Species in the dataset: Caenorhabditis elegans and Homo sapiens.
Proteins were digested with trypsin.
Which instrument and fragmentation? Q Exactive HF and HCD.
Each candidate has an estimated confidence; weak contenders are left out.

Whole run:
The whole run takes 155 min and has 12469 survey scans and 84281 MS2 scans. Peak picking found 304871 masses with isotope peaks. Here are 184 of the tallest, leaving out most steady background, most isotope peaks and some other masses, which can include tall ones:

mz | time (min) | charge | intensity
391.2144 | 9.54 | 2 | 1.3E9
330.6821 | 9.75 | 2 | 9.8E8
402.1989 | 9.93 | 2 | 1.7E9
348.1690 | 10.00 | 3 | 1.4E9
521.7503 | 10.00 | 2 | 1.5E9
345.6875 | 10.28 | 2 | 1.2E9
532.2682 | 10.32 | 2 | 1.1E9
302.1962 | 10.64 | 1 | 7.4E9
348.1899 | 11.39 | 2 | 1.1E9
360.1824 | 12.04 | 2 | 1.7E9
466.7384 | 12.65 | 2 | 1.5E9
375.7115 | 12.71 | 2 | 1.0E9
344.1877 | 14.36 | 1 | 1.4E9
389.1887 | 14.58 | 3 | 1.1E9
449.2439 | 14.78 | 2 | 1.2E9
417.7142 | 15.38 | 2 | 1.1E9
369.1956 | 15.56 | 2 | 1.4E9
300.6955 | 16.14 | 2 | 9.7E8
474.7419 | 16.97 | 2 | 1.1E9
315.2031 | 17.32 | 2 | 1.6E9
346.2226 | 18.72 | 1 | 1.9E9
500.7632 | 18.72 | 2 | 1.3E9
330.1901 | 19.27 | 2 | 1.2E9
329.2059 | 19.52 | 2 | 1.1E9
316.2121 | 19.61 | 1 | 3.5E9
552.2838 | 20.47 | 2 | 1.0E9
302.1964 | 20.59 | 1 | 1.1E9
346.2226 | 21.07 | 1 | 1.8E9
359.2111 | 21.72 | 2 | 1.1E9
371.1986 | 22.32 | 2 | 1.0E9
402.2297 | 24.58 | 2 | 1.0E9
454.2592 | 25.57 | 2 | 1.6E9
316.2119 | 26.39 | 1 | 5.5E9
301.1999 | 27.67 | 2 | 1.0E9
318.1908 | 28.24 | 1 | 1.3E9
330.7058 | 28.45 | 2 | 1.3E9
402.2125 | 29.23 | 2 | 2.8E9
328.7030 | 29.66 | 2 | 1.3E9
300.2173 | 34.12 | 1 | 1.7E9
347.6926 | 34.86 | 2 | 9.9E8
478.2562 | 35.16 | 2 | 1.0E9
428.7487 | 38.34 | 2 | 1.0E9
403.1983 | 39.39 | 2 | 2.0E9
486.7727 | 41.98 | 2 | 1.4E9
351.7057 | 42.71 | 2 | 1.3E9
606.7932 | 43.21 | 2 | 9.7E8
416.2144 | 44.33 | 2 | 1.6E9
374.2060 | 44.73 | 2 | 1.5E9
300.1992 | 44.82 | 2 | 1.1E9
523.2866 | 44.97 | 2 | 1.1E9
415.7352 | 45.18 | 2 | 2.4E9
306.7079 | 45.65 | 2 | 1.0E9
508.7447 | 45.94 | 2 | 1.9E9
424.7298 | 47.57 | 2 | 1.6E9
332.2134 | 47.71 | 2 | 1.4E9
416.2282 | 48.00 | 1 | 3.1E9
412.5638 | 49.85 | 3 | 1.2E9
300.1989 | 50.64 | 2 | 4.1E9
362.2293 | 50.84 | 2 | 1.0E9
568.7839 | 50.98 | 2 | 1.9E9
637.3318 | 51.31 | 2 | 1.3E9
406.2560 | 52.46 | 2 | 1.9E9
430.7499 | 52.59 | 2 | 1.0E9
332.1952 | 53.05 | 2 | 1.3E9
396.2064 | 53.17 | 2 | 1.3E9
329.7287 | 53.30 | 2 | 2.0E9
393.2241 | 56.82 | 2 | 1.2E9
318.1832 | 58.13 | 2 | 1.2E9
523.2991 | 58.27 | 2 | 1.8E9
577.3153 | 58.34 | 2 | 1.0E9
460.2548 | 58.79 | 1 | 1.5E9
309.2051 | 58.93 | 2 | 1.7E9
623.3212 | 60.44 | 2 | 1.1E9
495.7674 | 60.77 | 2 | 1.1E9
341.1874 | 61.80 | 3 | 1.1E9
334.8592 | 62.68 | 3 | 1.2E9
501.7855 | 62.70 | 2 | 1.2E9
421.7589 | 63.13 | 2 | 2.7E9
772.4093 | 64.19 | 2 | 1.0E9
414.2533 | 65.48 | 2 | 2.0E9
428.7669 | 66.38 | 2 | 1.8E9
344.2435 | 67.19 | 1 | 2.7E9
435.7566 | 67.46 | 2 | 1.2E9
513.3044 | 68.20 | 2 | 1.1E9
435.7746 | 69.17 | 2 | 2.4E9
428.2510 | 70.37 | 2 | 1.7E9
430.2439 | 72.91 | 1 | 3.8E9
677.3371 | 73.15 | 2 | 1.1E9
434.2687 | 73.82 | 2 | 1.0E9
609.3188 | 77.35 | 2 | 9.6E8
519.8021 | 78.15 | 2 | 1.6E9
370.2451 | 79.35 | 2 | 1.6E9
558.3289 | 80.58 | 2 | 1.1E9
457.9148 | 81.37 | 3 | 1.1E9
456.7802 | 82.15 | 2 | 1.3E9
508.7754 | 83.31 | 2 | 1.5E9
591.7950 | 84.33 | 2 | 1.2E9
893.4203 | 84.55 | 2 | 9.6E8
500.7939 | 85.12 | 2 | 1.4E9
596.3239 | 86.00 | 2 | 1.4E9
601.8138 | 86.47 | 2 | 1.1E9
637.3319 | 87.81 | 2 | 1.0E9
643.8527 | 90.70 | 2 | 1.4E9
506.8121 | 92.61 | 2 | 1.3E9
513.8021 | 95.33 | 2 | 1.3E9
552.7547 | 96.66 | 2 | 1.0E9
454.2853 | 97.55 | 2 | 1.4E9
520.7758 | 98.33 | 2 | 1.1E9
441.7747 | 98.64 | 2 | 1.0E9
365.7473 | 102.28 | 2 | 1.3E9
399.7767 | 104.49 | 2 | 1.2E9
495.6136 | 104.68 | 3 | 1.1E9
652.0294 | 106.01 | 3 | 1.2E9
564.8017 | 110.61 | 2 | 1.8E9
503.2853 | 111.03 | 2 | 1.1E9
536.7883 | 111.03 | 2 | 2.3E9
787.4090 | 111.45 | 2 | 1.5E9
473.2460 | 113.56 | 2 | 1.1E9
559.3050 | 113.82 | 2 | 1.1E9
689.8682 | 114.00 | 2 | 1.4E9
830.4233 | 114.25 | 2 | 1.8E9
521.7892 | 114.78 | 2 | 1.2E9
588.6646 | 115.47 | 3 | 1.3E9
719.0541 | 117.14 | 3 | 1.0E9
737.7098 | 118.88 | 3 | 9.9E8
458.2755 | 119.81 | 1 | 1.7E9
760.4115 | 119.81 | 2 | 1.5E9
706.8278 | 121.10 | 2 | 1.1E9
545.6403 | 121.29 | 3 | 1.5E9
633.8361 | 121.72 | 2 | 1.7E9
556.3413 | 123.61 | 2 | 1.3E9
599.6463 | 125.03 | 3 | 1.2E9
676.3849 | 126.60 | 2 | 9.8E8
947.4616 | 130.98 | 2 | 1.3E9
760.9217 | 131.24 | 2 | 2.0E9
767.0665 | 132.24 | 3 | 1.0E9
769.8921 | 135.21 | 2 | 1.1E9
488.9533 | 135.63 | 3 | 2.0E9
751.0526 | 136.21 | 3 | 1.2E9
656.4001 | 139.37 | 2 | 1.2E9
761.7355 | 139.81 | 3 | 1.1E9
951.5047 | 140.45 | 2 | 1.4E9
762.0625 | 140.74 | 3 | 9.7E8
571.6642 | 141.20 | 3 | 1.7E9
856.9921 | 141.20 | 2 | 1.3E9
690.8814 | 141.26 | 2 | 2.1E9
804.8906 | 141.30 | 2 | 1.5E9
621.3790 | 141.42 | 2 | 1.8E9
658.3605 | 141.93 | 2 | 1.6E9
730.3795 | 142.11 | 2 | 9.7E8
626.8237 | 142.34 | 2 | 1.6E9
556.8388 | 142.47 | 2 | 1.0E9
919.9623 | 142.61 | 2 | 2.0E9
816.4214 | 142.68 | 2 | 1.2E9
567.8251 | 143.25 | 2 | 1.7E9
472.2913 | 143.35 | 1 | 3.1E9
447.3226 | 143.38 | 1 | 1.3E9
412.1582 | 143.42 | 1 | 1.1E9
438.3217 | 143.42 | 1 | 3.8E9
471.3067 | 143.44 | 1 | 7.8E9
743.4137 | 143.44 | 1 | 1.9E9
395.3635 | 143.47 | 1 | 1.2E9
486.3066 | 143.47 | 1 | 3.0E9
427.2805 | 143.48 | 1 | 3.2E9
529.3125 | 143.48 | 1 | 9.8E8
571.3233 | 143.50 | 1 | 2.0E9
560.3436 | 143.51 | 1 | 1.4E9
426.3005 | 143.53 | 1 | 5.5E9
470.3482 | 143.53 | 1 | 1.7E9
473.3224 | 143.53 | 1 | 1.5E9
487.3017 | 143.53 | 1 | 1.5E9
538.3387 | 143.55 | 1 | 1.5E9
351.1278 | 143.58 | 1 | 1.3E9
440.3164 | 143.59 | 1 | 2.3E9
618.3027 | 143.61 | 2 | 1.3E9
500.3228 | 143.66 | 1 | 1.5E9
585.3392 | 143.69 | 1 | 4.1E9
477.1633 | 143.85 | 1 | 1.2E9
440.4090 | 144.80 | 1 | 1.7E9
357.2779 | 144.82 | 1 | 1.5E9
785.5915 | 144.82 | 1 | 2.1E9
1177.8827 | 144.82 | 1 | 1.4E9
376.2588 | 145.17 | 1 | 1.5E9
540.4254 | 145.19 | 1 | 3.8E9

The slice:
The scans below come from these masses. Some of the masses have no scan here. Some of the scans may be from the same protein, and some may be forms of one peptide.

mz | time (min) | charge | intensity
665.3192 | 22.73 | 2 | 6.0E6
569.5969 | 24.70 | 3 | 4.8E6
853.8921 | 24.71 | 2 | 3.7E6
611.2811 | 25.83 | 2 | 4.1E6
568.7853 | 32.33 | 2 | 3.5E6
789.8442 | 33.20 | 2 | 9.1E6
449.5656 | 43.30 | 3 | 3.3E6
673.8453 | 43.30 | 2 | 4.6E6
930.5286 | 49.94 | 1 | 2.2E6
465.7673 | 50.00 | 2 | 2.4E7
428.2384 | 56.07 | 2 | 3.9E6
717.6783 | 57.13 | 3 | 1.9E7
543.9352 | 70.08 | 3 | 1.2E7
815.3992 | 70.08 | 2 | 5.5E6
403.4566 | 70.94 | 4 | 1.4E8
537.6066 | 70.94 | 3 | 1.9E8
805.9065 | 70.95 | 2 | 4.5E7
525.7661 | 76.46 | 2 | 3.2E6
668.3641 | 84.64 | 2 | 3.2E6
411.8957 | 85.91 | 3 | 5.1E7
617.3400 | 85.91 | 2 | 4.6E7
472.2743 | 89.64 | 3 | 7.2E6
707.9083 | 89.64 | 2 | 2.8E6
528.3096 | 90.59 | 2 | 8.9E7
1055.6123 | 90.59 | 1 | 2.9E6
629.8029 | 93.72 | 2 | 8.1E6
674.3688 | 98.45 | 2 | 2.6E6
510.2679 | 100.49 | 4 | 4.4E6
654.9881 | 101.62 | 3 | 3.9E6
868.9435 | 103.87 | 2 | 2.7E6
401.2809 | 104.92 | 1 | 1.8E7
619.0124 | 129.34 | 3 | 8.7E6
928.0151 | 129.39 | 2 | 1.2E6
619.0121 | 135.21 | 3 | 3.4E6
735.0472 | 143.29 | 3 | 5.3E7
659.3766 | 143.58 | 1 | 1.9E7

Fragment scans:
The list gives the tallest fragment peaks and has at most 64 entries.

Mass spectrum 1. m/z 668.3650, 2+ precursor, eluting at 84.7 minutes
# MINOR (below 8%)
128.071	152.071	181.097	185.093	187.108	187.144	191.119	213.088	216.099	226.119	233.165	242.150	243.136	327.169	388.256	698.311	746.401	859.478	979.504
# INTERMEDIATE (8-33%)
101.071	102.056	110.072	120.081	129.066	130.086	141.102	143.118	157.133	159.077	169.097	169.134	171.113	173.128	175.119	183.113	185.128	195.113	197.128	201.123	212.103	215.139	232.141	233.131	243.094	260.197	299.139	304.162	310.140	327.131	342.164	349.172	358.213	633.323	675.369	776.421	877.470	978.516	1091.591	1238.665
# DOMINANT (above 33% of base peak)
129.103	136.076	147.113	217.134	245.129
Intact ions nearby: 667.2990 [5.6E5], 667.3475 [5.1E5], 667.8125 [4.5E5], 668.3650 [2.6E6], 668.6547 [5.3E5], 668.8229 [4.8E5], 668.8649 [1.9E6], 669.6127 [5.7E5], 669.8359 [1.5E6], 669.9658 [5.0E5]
Peak identities:
147.113: y1
260.197: y2
388.256: y3
675.369: y6
776.421: y7
877.470: y8
978.516: y9
1091.591: y10
1238.665: y11
245.129: b2
358.213: b3
129.103: y1-H2O
130.086: y1-NH3
217.134: a2
101.071: imm Q
102.056: imm E
120.081: imm F
Ranked matches: {"PFITTTSAEQIK": 0.99}
Source protein: Leucine-rich PPR motif-containing protein, mitochondrial (mma-1, Q17974)

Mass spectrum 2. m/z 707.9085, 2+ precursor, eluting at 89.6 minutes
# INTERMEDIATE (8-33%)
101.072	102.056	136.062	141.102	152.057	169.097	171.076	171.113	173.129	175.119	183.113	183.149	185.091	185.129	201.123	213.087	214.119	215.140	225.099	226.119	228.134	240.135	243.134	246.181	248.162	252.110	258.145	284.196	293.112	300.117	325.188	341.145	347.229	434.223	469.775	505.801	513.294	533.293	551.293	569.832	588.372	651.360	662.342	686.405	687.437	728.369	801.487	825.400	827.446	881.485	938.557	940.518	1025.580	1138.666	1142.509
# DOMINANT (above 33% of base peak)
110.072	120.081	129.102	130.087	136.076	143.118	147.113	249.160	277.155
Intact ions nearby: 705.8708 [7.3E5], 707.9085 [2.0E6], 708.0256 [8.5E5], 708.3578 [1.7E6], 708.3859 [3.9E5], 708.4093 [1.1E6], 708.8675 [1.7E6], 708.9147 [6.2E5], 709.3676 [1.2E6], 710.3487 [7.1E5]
Peak identities:
147.113: y1
246.181: y2
347.229: y3
588.372: y5
687.437: y6
801.487: y7
938.557: y8
469.775: y8^2
1025.580: y9
513.294: y9^2
1138.666: y10
569.832: y10^2
651.360: y11^2
277.155: b2
728.369: b6
827.446: b7
940.518: b8
129.102: y1-H2O
130.087: y1-NH3
249.160: a2
173.129: internal LS-CO
183.113: internal LS-H2O
201.123: internal LS
214.119: internal NV
225.099: internal SH
252.110: internal HN
101.072: imm Q
110.072: imm H
136.076: imm Y
Ranked matches: {"LYLSHNVLQTVK": 0.99}
Source protein: LRRCT domain-containing protein (lron-7, Q21164)

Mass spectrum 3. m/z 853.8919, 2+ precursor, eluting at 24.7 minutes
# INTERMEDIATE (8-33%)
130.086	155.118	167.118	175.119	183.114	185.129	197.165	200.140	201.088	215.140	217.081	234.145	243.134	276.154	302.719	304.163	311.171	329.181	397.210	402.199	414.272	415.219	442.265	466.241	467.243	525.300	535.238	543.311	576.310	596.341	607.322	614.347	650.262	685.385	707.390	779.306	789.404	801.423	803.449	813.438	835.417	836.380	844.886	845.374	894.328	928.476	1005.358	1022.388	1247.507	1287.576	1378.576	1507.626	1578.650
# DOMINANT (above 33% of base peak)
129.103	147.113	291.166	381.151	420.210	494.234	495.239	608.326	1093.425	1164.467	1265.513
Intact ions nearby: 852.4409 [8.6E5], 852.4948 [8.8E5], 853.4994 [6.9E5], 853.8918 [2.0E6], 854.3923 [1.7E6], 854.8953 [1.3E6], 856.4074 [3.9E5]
Peak identities:
147.113: y1
234.145: y2
291.166: y3
420.210: y4
535.238: y5
650.262: y6
779.306: y7
894.328: y8
1022.388: y9
1093.425: y10
1164.467: y11
1265.513: y12
1378.576: y13
1507.626: y14
1578.650: y15
200.140: b2
329.181: b3
442.265: b4
543.311: b5
614.347: b6
685.385: b7
813.438: b8
928.476: b9
1287.576: b12
129.103: y1-H2O
130.086: y1-NH3
402.199: y4-H2O
1005.358: y9-NH3
1247.507: y12-H2O
183.114: b2-NH3
311.171: b3-H2O
525.300: b5-H2O
596.341: b6-H2O
414.272: a4
844.886: p-H2O^2
845.374: p-NH3^2
201.088: internal AE
215.140: internal LT
243.134: internal EL
415.219: internal AELT
Ranked matches: {"KAELTAAQDEDDEGSK": 0.99}
Source protein: LRRCT domain-containing protein (lron-7, Q21164)

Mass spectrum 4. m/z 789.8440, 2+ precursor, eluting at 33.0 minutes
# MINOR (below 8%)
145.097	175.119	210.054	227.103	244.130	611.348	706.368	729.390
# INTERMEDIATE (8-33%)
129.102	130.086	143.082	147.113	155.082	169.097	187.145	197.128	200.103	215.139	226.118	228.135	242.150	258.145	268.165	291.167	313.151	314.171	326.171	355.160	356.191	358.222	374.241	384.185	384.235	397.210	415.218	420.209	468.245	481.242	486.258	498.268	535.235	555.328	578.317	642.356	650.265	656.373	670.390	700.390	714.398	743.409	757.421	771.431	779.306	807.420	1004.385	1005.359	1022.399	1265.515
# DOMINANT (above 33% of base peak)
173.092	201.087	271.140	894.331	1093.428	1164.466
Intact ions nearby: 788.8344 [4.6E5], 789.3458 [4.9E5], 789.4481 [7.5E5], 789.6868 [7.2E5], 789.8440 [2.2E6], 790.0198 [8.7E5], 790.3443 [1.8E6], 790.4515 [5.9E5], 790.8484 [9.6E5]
Compared with scan 3, the neutral mass is about 128.10 Da lighter. The peaks in common include scan 3's y5, y6, y7, y8, y9, y10, y11 and y12. Moved by the same mass: scan 3's b3 to 201.087 (b2 here), b4 to 314.171 (b3 here), b5 to 415.218 (b4 here), b6 to 486.258 (b5 here).
Peak identities:
147.113: y1
291.167: y3
420.209: y4
535.235: y5
650.265: y6
779.306: y7
894.331: y8
1022.399: y9
1093.428: y10
1164.466: y11
1265.515: y12
201.087: b2
314.171: b3
415.218: b4
486.258: b5
129.102: y1-H2O
130.086: y1-NH3
1004.385: y9-H2O
1005.359: y9-NH3
397.210: b4-H2O
468.245: b5-H2O
173.092: a2
143.082: internal AA
187.145: internal LT-CO
197.128: internal LT-H2O
200.103: internal AQ
215.139: internal LT
226.118: internal TAA-H2O
244.130: internal TAA
271.140: internal AAQ
Ranked matches: {"AELTAAQDEDDEGSK": 0.99}
Source protein: LRRCT domain-containing protein (lron-7, Q21164)

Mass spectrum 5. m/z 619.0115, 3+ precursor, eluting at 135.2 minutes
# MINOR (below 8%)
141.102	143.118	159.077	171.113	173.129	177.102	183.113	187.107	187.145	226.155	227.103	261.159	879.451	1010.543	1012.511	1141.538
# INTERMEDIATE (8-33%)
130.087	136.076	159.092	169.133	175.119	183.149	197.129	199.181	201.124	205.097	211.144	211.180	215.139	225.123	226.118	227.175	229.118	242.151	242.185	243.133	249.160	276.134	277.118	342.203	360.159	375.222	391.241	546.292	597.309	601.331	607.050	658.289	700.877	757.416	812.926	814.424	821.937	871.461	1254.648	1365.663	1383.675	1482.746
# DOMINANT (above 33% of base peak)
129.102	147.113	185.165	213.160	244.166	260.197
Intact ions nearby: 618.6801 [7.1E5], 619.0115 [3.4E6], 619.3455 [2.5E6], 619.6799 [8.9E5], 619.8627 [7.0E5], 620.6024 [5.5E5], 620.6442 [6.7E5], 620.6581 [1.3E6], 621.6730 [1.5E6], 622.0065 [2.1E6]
Peak identities:
147.113: y1
260.197: y2
375.222: y3
546.292: y5
700.877: y12^2
757.416: y13^2
821.937: y14^2
213.160: b2
342.203: b3
129.102: y1-H2O
130.087: y1-NH3
242.185: y2-H2O
812.926: y14-H2O^2
185.165: a2
201.124: internal VE-CO
215.139: internal EL-CO
225.123: internal EL-H2O
229.118: internal VE
243.133: internal EL
Ranked matches: {"IVELEEELRVVGNN[+0.9840]LK": 0.95}
Source protein: Tropomyosin isoforms a/b/d/f (lev-11, Q22866)

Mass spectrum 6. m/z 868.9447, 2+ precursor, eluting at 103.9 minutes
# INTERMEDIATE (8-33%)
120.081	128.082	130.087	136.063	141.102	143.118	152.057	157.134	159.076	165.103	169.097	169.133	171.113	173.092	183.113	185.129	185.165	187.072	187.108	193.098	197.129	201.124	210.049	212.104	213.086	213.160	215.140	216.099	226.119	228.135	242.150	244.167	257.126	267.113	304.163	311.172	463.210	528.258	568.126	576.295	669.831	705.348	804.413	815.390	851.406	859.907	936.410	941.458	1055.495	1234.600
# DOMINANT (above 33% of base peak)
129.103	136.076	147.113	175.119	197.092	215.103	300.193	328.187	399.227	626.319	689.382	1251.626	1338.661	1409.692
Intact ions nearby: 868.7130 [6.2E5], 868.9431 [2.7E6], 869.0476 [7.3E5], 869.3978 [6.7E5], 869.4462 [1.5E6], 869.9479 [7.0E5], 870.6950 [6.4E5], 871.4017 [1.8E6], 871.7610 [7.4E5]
Peak identities:
175.119: y1
463.210: y3
576.295: y4
689.382: y5
804.413: y6
941.458: y7
1055.495: y8
528.258: y8^2
1251.626: y10
626.319: y10^2
1338.661: y11
669.831: y11^2
1409.692: y12
705.348: y12^2
215.103: b2
328.187: b3
399.227: b4
1234.600: y10-NH3
197.092: b2-H2O
187.108: a2
300.193: a3
157.134: internal AI-CO
159.076: internal AS
169.133: internal PV-CO
185.129: internal AI
197.129: internal PV
311.172: internal PVN
Ranked matches: {"[+42.0106]-TAIASPVNHDIIC[+57.0215]QR": 0.99}
Source protein: EF-hand domain-containing protein (CELE_F43C9.2, Q20358)

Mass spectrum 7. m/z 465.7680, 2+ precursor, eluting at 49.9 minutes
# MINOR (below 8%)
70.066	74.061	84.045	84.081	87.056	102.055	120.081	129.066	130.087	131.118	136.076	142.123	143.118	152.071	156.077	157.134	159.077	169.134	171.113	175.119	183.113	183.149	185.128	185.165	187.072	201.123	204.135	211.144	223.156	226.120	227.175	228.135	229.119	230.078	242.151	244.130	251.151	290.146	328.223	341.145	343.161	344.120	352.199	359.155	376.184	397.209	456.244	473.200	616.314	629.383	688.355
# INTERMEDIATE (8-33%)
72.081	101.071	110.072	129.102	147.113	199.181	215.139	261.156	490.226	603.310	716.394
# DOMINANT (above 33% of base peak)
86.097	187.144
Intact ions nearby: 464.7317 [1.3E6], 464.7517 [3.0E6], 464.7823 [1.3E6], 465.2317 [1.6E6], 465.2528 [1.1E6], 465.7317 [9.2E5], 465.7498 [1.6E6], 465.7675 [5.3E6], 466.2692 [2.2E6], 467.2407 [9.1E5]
Peak identities:
147.113: y1
261.156: y2
376.184: y3
490.226: y4
603.310: y5
716.394: y6
215.139: b2
328.223: b3
129.102: y1-H2O
130.087: y1-NH3
244.130: y2-NH3
359.155: y3-NH3
473.200: y4-NH3
74.061: a1
187.144: a2
199.181: internal LI-CO
227.175: internal LI
228.135: internal LN
230.078: internal ND
343.161: internal LND
344.120: internal NDN
456.244: internal ILND
84.081: imm K-NH3
86.097: imm L/I
87.056: imm N
Ranked matches: {"TLILNDNK": 0.99}
Source protein: LRRCT domain-containing protein (lron-7, Q21164)

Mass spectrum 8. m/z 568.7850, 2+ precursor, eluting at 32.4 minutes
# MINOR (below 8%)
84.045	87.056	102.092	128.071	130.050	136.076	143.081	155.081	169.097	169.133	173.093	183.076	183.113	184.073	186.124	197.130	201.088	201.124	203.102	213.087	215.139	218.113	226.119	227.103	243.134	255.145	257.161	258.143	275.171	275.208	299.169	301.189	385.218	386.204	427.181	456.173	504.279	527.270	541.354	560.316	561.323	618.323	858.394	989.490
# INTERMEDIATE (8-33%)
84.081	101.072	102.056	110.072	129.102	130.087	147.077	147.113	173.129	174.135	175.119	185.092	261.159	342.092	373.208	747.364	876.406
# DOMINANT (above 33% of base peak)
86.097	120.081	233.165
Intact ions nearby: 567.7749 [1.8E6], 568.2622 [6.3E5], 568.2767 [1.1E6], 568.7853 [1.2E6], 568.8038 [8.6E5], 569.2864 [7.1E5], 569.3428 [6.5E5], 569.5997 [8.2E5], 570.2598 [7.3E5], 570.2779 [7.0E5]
Peak identities:
147.113: y1
275.171: y2
504.279: y4
618.323: y5
747.364: y6
876.406: y7
989.490: y8
261.159: b2
129.102: y1-H2O
130.087: y1-NH3
257.161: y2-H2O
258.143: y2-NH3
385.218: y3-H2O
386.204: y3-NH3
858.394: y7-H2O
233.165: a2
215.139: internal LE-CO
243.134: internal LE
84.045: imm E-H2O
84.081: imm K-NH3
86.097: imm L/I
87.056: imm N
101.072: imm Q
102.056: imm E
120.081: imm F
Ranked matches: {"FLEENTQQK": 0.99}
Source protein: ILEI/PANDER domain-containing protein (famp-1, Q688B0)

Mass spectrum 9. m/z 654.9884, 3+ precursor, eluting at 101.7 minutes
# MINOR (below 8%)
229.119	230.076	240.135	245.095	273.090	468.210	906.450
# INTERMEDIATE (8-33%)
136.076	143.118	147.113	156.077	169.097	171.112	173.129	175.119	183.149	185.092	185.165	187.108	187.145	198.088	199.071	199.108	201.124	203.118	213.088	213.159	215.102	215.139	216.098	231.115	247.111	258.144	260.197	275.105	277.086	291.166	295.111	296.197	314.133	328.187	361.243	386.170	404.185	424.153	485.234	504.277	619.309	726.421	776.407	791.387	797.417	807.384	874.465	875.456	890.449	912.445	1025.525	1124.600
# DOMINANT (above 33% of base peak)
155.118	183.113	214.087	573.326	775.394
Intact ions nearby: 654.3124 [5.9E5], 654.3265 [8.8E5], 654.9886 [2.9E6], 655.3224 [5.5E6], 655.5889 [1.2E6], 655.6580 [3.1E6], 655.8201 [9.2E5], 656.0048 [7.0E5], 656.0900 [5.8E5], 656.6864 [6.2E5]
Peak identities:
147.113: y1
260.197: y2
361.243: y3
573.326: y5
797.417: y7
912.445: y8
1025.525: y9
1124.600: y10
295.111: b2
424.153: b3
198.088: internal GSA-H2O
216.098: internal GSA
240.135: internal SLG-H2O
258.144: internal SLG
314.133: internal PDT
328.187: internal VID
Ranked matches: {"FM[+15.9949]ESLGSAVIDSHPDTLK": 0.99}
Source protein: Domain of unknown function WSN domain-containing protein (CELE_Y57G7A.6, O76623)

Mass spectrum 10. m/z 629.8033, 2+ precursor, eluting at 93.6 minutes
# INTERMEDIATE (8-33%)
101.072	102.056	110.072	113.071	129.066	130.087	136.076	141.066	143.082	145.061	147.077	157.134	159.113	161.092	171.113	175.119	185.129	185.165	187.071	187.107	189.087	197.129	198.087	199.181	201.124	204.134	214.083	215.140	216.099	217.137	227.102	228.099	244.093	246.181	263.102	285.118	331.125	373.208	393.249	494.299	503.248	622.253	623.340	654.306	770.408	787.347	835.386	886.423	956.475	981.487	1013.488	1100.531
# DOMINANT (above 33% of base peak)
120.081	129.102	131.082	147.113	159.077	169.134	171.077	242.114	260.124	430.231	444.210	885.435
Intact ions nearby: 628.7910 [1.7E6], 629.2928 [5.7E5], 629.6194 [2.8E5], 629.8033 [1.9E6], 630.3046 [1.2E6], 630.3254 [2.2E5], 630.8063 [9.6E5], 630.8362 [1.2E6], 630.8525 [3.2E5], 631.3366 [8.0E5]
Peak identities:
147.113: y1
246.181: y2
393.249: y3
494.299: y4
623.340: y5
770.408: y6
885.435: y7
956.475: y8
1013.488: y9
1100.531: y10
159.077: b2
129.102: y1-H2O
130.087: y1-NH3
141.066: b2-H2O
228.099: b3-H2O
285.118: b4-H2O
131.082: a2
198.087: internal SGA-H2O
216.099: internal SGA
244.093: internal GAD
331.125: internal SGAD
102.056: imm E
120.081: imm F
Ranked matches: {"ASSGADFETFVK": 0.99}
Source protein: Domain of unknown function WSN domain-containing protein (CELE_Y57G7A.6, O76623)

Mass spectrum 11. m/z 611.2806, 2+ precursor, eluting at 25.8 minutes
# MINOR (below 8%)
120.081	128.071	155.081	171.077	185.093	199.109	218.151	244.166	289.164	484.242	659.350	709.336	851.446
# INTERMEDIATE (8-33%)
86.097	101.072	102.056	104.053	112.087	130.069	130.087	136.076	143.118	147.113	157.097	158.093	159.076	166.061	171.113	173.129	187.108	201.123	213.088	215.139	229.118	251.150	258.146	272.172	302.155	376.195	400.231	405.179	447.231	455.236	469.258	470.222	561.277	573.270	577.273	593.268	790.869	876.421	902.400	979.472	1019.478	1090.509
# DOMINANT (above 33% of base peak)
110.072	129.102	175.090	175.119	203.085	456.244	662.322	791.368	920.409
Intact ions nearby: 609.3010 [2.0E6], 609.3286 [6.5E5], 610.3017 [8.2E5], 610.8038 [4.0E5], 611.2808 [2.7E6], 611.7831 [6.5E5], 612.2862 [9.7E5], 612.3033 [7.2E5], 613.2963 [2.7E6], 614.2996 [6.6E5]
Peak identities:
175.119: y1
289.164: y2
376.195: y3
447.231: y4
561.277: y5
662.322: y6
791.368: y7
920.409: y8
1019.478: y9
1090.509: y10
203.085: b2
302.155: b3
158.093: y1-NH3
902.400: y8-H2O
175.090: a2
143.118: internal AV-CO
159.076: internal AS
171.113: internal AV
201.123: internal VE-CO
229.118: internal VE
102.056: imm E
104.053: imm M
112.087: imm R-NH3
Ranked matches: {"MAVEETNASNR": 0.99}
Source protein: Leucine-rich PPR motif-containing protein, mitochondrial (mma-1, Q17974)

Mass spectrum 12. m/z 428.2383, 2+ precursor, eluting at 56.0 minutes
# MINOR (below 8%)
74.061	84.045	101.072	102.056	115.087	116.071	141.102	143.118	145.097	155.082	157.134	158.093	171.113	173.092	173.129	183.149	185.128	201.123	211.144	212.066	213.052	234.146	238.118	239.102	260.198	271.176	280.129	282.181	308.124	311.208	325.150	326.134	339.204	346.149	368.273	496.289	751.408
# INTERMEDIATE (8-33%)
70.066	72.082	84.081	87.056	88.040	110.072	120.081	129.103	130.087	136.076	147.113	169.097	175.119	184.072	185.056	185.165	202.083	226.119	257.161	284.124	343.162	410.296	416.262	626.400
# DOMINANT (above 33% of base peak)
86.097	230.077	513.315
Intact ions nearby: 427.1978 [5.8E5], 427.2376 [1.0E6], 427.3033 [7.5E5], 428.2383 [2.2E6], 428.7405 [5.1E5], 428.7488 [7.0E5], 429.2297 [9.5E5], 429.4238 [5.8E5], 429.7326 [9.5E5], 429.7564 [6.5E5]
Peak identities:
175.119: y1
416.262: y4
513.315: y5
257.161: y5^2
626.400: y6
230.077: b2
343.162: b3
158.093: y1-NH3
271.176: y2-NH3
496.289: y5-NH3
212.066: b2-H2O
213.052: b2-NH3
325.150: b3-H2O
326.134: b3-NH3
87.056: a1
202.083: a2
155.082: internal PG
157.134: internal AL-CO
183.149: internal LP-CO
185.128: internal AL
211.144: internal LP
226.119: internal PGA
339.204: internal LPGA
70.066: imm P
86.097: imm L/I
88.040: imm D
Ranked matches: {"NDLPGALR": 0.90}
Source protein: Leucine-rich PPR motif-containing protein, mitochondrial (mma-1, Q17974)

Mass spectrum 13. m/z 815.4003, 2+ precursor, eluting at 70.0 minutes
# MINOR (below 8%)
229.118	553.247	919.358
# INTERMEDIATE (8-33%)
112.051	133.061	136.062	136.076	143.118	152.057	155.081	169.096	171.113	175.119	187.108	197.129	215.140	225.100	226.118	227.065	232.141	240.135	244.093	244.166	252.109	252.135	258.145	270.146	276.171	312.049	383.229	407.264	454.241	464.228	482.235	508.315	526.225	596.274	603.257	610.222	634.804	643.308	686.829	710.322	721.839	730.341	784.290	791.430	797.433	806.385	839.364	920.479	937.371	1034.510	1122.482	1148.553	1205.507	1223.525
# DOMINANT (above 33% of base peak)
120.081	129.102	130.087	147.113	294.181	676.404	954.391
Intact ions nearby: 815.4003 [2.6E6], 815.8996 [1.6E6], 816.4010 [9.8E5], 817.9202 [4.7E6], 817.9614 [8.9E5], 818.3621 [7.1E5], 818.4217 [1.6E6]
Peak identities:
147.113: y1
294.181: y2
407.264: y3
508.315: y4
676.404: y6
791.430: y7
920.479: y8
1034.510: y9
1148.553: y10
643.308: y11^2
686.829: y12^2
730.341: y13^2
171.113: b2
258.145: b3
482.235: b5
596.274: b6
710.322: b7
839.364: b8
954.391: b9
526.225: b10^2
1122.482: b11
1223.525: b12
129.102: y1-H2O
130.087: y1-NH3
276.171: y2-H2O
634.804: y11-NH3^2
240.135: b3-H2O
464.228: b5-H2O
937.371: b9-NH3
603.257: b12-H2O^2
143.118: a2
454.241: a5
806.385: p-H2O^2
169.096: internal PA
187.108: internal VS
197.129: internal TL-H2O
215.140: internal TL
225.100: internal SH
244.093: internal NE
252.109: internal HN
252.135: internal PAT-H2O
270.146: internal PAT
383.229: internal PATL
120.081: imm F
Ranked matches: {"AVSSHNNEDPATLFK": 0.99}
Source protein: Domain of unknown function WSN domain-containing protein (CELE_Y57G7A.6, O76623)

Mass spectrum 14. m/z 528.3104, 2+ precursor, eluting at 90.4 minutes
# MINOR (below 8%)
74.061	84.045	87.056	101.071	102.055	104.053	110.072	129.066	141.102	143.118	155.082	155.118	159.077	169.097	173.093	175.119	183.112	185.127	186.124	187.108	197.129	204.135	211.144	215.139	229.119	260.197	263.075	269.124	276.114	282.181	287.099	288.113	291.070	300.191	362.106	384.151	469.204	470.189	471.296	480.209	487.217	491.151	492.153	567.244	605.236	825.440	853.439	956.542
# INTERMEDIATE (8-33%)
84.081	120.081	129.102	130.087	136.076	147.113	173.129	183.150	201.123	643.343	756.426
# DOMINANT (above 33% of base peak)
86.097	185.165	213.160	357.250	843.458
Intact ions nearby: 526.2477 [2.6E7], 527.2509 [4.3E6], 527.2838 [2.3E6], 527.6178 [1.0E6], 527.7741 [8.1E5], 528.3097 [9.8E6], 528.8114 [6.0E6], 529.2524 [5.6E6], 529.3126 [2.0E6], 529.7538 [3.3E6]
Peak identities:
147.113: y1
260.197: y2
357.250: y3
471.296: y4
643.343: y6
756.426: y7
843.458: y8
956.542: y9
213.160: b2
300.191: b3
129.102: y1-H2O
130.087: y1-NH3
825.440: y8-H2O
282.181: b3-H2O
185.165: a2
173.129: internal LS-CO
183.112: internal LS-H2O
183.150: internal PI-CO
201.123: internal LS
211.144: internal PI
229.119: internal LD
269.124: internal GNP
287.099: internal DGN
384.151: internal DGNP
84.081: imm K-NH3
86.097: imm L/I
87.056: imm N
Ranked matches: {"VLSLDGNPIK": 0.99}
Source protein: LRRCT domain-containing protein (lron-7, Q21164)

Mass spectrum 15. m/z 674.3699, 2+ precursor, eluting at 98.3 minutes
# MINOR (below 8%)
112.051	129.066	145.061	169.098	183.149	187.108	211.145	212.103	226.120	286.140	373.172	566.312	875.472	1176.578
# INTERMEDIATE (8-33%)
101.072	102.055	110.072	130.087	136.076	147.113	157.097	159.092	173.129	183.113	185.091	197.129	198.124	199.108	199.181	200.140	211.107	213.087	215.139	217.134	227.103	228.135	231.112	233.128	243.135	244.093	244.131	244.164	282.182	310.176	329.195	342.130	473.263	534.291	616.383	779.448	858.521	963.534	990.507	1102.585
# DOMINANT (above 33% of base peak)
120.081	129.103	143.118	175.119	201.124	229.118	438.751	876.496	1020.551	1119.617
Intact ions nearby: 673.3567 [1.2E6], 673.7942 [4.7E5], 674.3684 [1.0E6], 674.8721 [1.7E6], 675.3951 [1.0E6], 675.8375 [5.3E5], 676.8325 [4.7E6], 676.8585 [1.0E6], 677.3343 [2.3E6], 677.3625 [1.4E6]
Peak identities:
175.119: y1
616.383: y5
779.448: y6
876.496: y7
438.751: y7^2
963.534: y8
1020.551: y9
1119.617: y10
229.118: b2
473.263: y8-H2O^2
1102.585: y10-NH3
211.107: b2-H2O
310.176: b3-H2O
102.055: a1
201.124: a2
129.103: internal VG-CO
145.061: internal GS
157.097: internal VG
185.091: internal SP
226.120: internal VGS-H2O
244.131: internal VGS
101.072: imm Q
136.076: imm Y
Ranked matches: {"EVVGSPYSQIIR": 0.99}
Source protein: Domain of unknown function WSN domain-containing protein (CELE_Y57G7A.6, O76623)

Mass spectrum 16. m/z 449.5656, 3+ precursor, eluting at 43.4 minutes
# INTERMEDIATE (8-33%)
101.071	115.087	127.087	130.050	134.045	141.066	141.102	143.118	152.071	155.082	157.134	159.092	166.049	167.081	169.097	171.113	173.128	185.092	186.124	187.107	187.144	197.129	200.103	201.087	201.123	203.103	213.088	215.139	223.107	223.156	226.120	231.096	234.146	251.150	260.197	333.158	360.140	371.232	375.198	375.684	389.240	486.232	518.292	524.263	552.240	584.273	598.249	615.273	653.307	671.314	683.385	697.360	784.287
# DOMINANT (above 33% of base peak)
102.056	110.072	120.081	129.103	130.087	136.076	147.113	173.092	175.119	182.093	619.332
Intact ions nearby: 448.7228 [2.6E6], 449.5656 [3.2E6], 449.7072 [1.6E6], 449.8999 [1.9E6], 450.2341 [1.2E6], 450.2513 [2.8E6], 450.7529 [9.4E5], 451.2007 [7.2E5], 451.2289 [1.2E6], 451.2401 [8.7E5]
Peak identities:
147.113: y1
260.197: y2
389.240: y3
619.332: y5
486.232: b4
615.273: b5
129.103: y1-H2O
130.087: y1-NH3
371.232: y3-H2O
226.120: b2-NH3
598.249: b5-NH3
101.071: imm Q
102.056: imm E
Ranked matches: {"KNDQEITEELK": 0.99}
Source protein: LRRCT domain-containing protein (lron-7, Q21164)

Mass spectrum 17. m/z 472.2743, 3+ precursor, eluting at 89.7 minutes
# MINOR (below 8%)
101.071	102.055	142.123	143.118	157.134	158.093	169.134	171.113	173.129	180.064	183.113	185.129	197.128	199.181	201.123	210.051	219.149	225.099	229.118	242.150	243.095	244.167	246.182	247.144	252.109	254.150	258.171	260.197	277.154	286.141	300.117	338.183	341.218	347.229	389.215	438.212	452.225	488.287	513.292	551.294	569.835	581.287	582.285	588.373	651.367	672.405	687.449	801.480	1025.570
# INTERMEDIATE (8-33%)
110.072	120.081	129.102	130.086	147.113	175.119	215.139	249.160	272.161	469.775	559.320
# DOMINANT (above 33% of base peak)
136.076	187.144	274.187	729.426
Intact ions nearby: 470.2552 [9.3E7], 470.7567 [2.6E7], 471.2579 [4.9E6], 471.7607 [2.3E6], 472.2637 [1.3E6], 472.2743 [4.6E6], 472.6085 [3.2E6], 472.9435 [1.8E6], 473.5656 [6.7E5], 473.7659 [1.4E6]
Same neutral mass as scan 2, in a different charge state and at about the same time. The peaks in common include that scan's y5, y6, y7, y8^2, y9, y9^2, y10^2 and y11^2.
Peak identities:
147.113: y1
246.182: y2
347.229: y3
588.373: y5
687.449: y6
801.480: y7
469.775: y8^2
1025.570: y9
513.292: y9^2
569.835: y10^2
651.367: y11^2
277.154: b2
129.102: y1-H2O
130.086: y1-NH3
249.160: a2
338.183: internal LSH
341.218: internal VLQ
438.212: internal SHNV
452.225: internal LSHN
101.071: imm Q
110.072: imm H
136.076: imm Y
Ranked matches: {"LYLSHNVLQTVK": 0.99}
Source protein: LRRCT domain-containing protein (lron-7, Q21164)

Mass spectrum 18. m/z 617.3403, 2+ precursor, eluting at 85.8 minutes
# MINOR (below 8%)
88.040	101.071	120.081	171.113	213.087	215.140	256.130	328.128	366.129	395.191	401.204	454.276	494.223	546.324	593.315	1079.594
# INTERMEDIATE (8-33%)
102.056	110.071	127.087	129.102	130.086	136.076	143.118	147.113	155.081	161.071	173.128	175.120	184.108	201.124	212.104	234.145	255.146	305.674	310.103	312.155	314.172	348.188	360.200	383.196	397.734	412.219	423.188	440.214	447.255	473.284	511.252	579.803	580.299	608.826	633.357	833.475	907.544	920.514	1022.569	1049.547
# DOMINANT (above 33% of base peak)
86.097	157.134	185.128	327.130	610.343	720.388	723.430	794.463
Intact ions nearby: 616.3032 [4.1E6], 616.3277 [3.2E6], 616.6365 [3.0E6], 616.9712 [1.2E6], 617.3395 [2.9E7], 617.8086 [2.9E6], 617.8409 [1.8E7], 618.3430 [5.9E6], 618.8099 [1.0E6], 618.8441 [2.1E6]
Peak identities:
147.113: y1
234.145: y2
348.188: y3
447.255: y4
546.324: y5
633.357: y6
720.388: y7
833.475: y8
920.514: y9
1049.547: y10
185.128: b2
314.172: b3
401.204: b4
129.102: y1-H2O
130.086: y1-NH3
383.196: b4-H2O
157.134: a2
608.826: p-NH3^2
86.097: imm L/I
102.056: imm E
Ranked matches: {"ALESISSVVNSK": 0.99}
Source protein: Domain of unknown function WSN domain-containing protein (CELE_Y57G7A.6, O76623)

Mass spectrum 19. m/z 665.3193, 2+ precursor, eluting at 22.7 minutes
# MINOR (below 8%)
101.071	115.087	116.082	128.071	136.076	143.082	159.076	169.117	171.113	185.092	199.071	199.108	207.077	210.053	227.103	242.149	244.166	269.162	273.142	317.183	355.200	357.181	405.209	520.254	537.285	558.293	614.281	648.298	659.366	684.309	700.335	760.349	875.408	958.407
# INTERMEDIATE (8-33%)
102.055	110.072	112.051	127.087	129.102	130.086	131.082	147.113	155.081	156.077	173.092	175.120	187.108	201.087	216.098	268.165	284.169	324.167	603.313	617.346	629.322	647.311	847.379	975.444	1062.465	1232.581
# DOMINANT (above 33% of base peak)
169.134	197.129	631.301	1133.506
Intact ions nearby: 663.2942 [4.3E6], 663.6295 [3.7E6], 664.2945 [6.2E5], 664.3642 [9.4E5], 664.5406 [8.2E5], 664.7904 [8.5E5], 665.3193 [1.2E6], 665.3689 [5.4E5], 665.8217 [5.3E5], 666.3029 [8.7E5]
Peak identities:
175.120: y1
405.209: y3
631.301: y5
760.349: y6
847.379: y7
975.444: y8
1062.465: y9
1133.506: y10
1232.581: y11
197.129: b2
268.165: b3
355.200: b4
614.281: y5-NH3
958.407: y8-NH3
169.134: a2
131.082: internal AS-CO
159.076: internal AS
171.113: internal VA
199.108: internal EP-CO
216.098: internal SQ
227.103: internal EP
101.071: imm Q
102.055: imm E
Ranked matches: {"PVASQSEPETER": 0.99}
Source protein: Domain of unknown function WSN domain-containing protein (CELE_Y57G7A.6, O76623)

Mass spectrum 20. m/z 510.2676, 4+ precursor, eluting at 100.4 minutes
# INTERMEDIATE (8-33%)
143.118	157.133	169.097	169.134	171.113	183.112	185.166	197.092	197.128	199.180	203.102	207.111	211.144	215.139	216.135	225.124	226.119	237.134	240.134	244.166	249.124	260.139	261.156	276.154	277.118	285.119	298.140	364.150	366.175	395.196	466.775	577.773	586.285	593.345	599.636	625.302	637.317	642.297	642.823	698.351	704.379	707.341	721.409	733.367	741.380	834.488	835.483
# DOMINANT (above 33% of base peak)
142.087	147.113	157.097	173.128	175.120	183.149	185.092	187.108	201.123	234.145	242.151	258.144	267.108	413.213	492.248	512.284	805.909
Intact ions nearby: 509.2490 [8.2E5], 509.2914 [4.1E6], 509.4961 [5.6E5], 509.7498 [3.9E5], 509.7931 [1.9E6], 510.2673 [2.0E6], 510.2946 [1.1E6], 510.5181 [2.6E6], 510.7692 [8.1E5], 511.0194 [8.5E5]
Peak identities:
147.113: y1
276.154: y2
413.213: y3
207.111: y3^2
512.284: y4
741.380: y12^2
805.909: y13^2
599.636: y14^3
242.151: b2
642.823: b10^2
707.341: b11^2
258.144: y2-H2O
395.196: y3-H2O
225.124: b2-NH3
698.351: b11-H2O^2
366.175: internal VHE
Ranked matches: {"LQK[+58.0055]EVDRLEDELVHEK": 0.75}
Source protein: Tropomyosin isoforms a/b/d/f (lev-11, Q22866), if the peptide is right

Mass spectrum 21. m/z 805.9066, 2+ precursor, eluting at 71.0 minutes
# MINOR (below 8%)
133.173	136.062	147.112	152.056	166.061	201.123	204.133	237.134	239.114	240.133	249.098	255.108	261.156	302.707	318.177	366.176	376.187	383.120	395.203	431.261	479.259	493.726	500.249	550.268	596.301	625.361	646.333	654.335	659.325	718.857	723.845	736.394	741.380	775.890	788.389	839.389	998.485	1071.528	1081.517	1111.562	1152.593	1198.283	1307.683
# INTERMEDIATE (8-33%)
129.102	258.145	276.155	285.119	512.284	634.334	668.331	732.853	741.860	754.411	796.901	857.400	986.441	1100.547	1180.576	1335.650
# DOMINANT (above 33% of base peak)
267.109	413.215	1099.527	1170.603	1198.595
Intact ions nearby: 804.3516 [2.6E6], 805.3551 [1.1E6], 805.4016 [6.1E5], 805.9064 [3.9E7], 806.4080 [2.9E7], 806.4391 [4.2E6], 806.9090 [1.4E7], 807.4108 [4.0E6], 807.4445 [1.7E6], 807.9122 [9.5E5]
Peak identities:
147.112: y1
276.155: y2
413.215: y3
512.284: y4
625.361: y5
754.411: y6
998.485: y8
1111.562: y9
634.334: y10^2
741.380: y12^2
500.249: b4
857.400: b7
986.441: b8
493.726: b8^2
1099.527: b9
550.268: b9^2
1198.595: b10
1335.650: b11
668.331: b11^2
732.853: b12^2
129.102: y1-H2O
258.145: y2-H2O
395.203: y3-H2O
736.394: y6-H2O
596.301: b5-NH3
839.389: b7-H2O
1081.517: b9-H2O
1180.576: b10-H2O
659.325: b11-H2O^2
723.845: b12-H2O^2
201.123: a2
1071.528: a9
1170.603: a10
796.901: p-H2O^2
237.134: internal VH
239.114: internal HE-CO
249.098: internal HE-H2O
267.109: internal HE
366.176: internal VHE
479.259: internal ELVH
Ranked matches: {"EVDRLEDELVHEK": 0.99}
Source protein: Tropomyosin isoforms a/b/d/f (lev-11, Q22866)

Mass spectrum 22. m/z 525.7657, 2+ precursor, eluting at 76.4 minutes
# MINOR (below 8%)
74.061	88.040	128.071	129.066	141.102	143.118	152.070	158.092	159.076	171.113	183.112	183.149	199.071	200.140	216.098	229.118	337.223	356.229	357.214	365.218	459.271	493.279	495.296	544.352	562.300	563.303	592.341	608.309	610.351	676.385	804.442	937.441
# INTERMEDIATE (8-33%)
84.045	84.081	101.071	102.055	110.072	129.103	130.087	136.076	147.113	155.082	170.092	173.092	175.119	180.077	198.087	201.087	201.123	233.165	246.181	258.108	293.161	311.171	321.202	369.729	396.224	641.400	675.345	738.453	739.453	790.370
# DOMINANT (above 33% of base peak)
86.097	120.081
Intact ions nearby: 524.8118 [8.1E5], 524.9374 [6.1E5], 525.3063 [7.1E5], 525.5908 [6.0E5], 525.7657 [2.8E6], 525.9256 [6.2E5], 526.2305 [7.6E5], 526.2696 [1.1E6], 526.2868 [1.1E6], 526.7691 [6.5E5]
Peak identities:
175.119: y1
459.271: y4
675.345: y6
790.370: y7
937.441: y8
158.092: y1-NH3
233.165: a2
74.061: imm T
86.097: imm L/I
88.040: imm D
120.081: imm F
Ranked matches: {"LFDTDNIGR": 0.85}
Source protein: ILEI/PANDER domain-containing protein (famp-1, Q688B0)

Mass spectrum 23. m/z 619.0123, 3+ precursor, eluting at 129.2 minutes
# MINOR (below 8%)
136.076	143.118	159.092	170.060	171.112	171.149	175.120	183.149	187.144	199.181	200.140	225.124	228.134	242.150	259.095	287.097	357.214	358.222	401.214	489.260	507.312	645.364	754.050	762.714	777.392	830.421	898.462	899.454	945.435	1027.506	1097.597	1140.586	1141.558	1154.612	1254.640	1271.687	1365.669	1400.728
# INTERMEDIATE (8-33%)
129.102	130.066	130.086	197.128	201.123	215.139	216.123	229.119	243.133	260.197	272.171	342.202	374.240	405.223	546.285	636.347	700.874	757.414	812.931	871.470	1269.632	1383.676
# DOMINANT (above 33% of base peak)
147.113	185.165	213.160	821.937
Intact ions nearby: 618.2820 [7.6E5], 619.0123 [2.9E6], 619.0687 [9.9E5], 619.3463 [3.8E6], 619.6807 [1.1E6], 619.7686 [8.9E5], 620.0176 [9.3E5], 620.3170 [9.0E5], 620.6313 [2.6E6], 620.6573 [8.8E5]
Same precursor as scan 5, but 6 min earlier. A modification may sit on another residue here, which would move the fragments between the two sites. The peaks in common include that scan's b2, b3, y1, y2, y5, y12^2, y13^2 and y14^2.
Peak identities:
147.113: y1
260.197: y2
374.240: y3
489.260: y4
546.285: y5
645.364: y6
507.312: y9^2
1271.687: y11
636.347: y11^2
1400.728: y12
700.874: y12^2
757.414: y13^2
821.937: y14^2
871.470: y15^2
213.160: b2
342.202: b3
129.102: y1-H2O
130.086: y1-NH3
357.214: y3-NH3
812.931: y14-H2O^2
185.165: a2
200.140: internal NL-CO
201.123: internal VE-CO
215.139: internal EL-CO
225.124: internal EL-H2O
228.134: internal NL
229.119: internal VE
243.133: internal EL
259.095: internal EE
287.097: internal GN[+0.9840]N
Ranked matches: {"IVELEEELRVVGN[+0.9840]NLK": 0.95}
Source protein: Tropomyosin isoforms a/b/d/f (lev-11, Q22866)

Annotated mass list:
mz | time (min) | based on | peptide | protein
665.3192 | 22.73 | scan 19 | PVASQSEPETER | Domain of unknown function WSN domain-containing protein (O76623)
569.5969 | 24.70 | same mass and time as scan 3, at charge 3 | KAELTAAQDEDDEGSK | lron-7
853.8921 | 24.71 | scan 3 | KAELTAAQDEDDEGSK | lron-7
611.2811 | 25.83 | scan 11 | MAVEETNASNR | mma-1
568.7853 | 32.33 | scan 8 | FLEENTQQK | famp-1
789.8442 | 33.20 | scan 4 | AELTAAQDEDDEGSK | lron-7
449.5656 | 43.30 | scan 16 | KNDQEITEELK | lron-7
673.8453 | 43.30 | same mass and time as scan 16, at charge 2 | KNDQEITEELK | lron-7
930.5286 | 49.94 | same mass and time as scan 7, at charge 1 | TLILNDNK | lron-7
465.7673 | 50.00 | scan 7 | TLILNDNK | lron-7
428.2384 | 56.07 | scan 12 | NDLPGALR | mma-1
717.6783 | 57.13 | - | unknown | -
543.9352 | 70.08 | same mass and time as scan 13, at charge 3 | AVSSHNNEDPATLFK | Domain of unknown function WSN domain-containing protein (O76623)
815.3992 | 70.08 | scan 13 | AVSSHNNEDPATLFK | Domain of unknown function WSN domain-containing protein (O76623)
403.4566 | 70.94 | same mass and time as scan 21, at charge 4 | EVDRLEDELVHEK | lev-11
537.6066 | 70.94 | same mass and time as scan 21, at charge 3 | EVDRLEDELVHEK | lev-11
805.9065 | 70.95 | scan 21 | EVDRLEDELVHEK | lev-11
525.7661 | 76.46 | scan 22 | LFDTDNIGR | famp-1
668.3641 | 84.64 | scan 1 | PFITTTSAEQIK | mma-1
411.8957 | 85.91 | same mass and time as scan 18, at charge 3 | ALESISSVVNSK | Domain of unknown function WSN domain-containing protein (O76623)
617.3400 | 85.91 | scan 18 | ALESISSVVNSK | Domain of unknown function WSN domain-containing protein (O76623)
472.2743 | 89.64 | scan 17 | LYLSHNVLQTVK | lron-7
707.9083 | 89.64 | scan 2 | LYLSHNVLQTVK | lron-7
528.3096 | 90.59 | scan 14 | VLSLDGNPIK | lron-7
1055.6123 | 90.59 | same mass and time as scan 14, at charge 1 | VLSLDGNPIK | lron-7
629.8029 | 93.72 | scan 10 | ASSGADFETFVK | Domain of unknown function WSN domain-containing protein (O76623)
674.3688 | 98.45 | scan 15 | EVVGSPYSQIIR | Domain of unknown function WSN domain-containing protein (O76623)
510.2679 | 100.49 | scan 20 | LQK[+58.0055]EVDRLEDELVHEK (uncertain) | lev-11, if the peptide is right
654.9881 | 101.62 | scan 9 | FM[+15.9949]ESLGSAVIDSHPDTLK | Domain of unknown function WSN domain-containing protein (O76623)
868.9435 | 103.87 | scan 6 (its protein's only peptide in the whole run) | [+42.0106]-TAIASPVNHDIIC[+57.0215]QR | EF-hand domain-containing protein (Q20358) (rests on one peptide)
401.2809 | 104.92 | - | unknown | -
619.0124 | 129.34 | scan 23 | IVELEEELRVVGN[+0.9840]NLK | lev-11
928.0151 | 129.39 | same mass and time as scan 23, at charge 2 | IVELEEELRVVGN[+0.9840]NLK | lev-11
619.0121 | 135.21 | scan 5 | IVELEEELRVVGNN[+0.9840]LK | lev-11
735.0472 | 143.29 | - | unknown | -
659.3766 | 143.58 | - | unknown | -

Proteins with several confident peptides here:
- Scans 1, 11 and 12: 3 peptides of Leucine-rich PPR motif-containing protein, mitochondrial (mma-1, Q17974). These scans cover residues 56-67 and 881-899 of its 1058 residues.
- Scans 2, 3, 4, 7, 14, 16 and 17: 6 peptides of LRRCT domain-containing protein (lron-7, Q21164). These scans cover residues 42-57, 109-119, 233-244, 281-290 and 401-408 of its 586 residues.
- Scans 5, 21 and 23: 2 peptides of Tropomyosin isoforms a/b/d/f (lev-11, Q22866). These scans cover residues 190-205 and 252-264 of its 284 residues. Scan 20 may belong here too.
- Scans 8 and 22: 2 peptides of ILEI/PANDER domain-containing protein (famp-1, Q688B0). These scans cover residues 103-111 and 210-218 of its 822 residues.
- Scans 9, 10, 13, 15, 18 and 19: 6 peptides of Domain of unknown function WSN domain-containing protein (CELE_Y57G7A.6, O76623). These scans cover residues 49-63, 117-134, 282-293, 418-429, 588-599 and 819-830 of its 891 residues.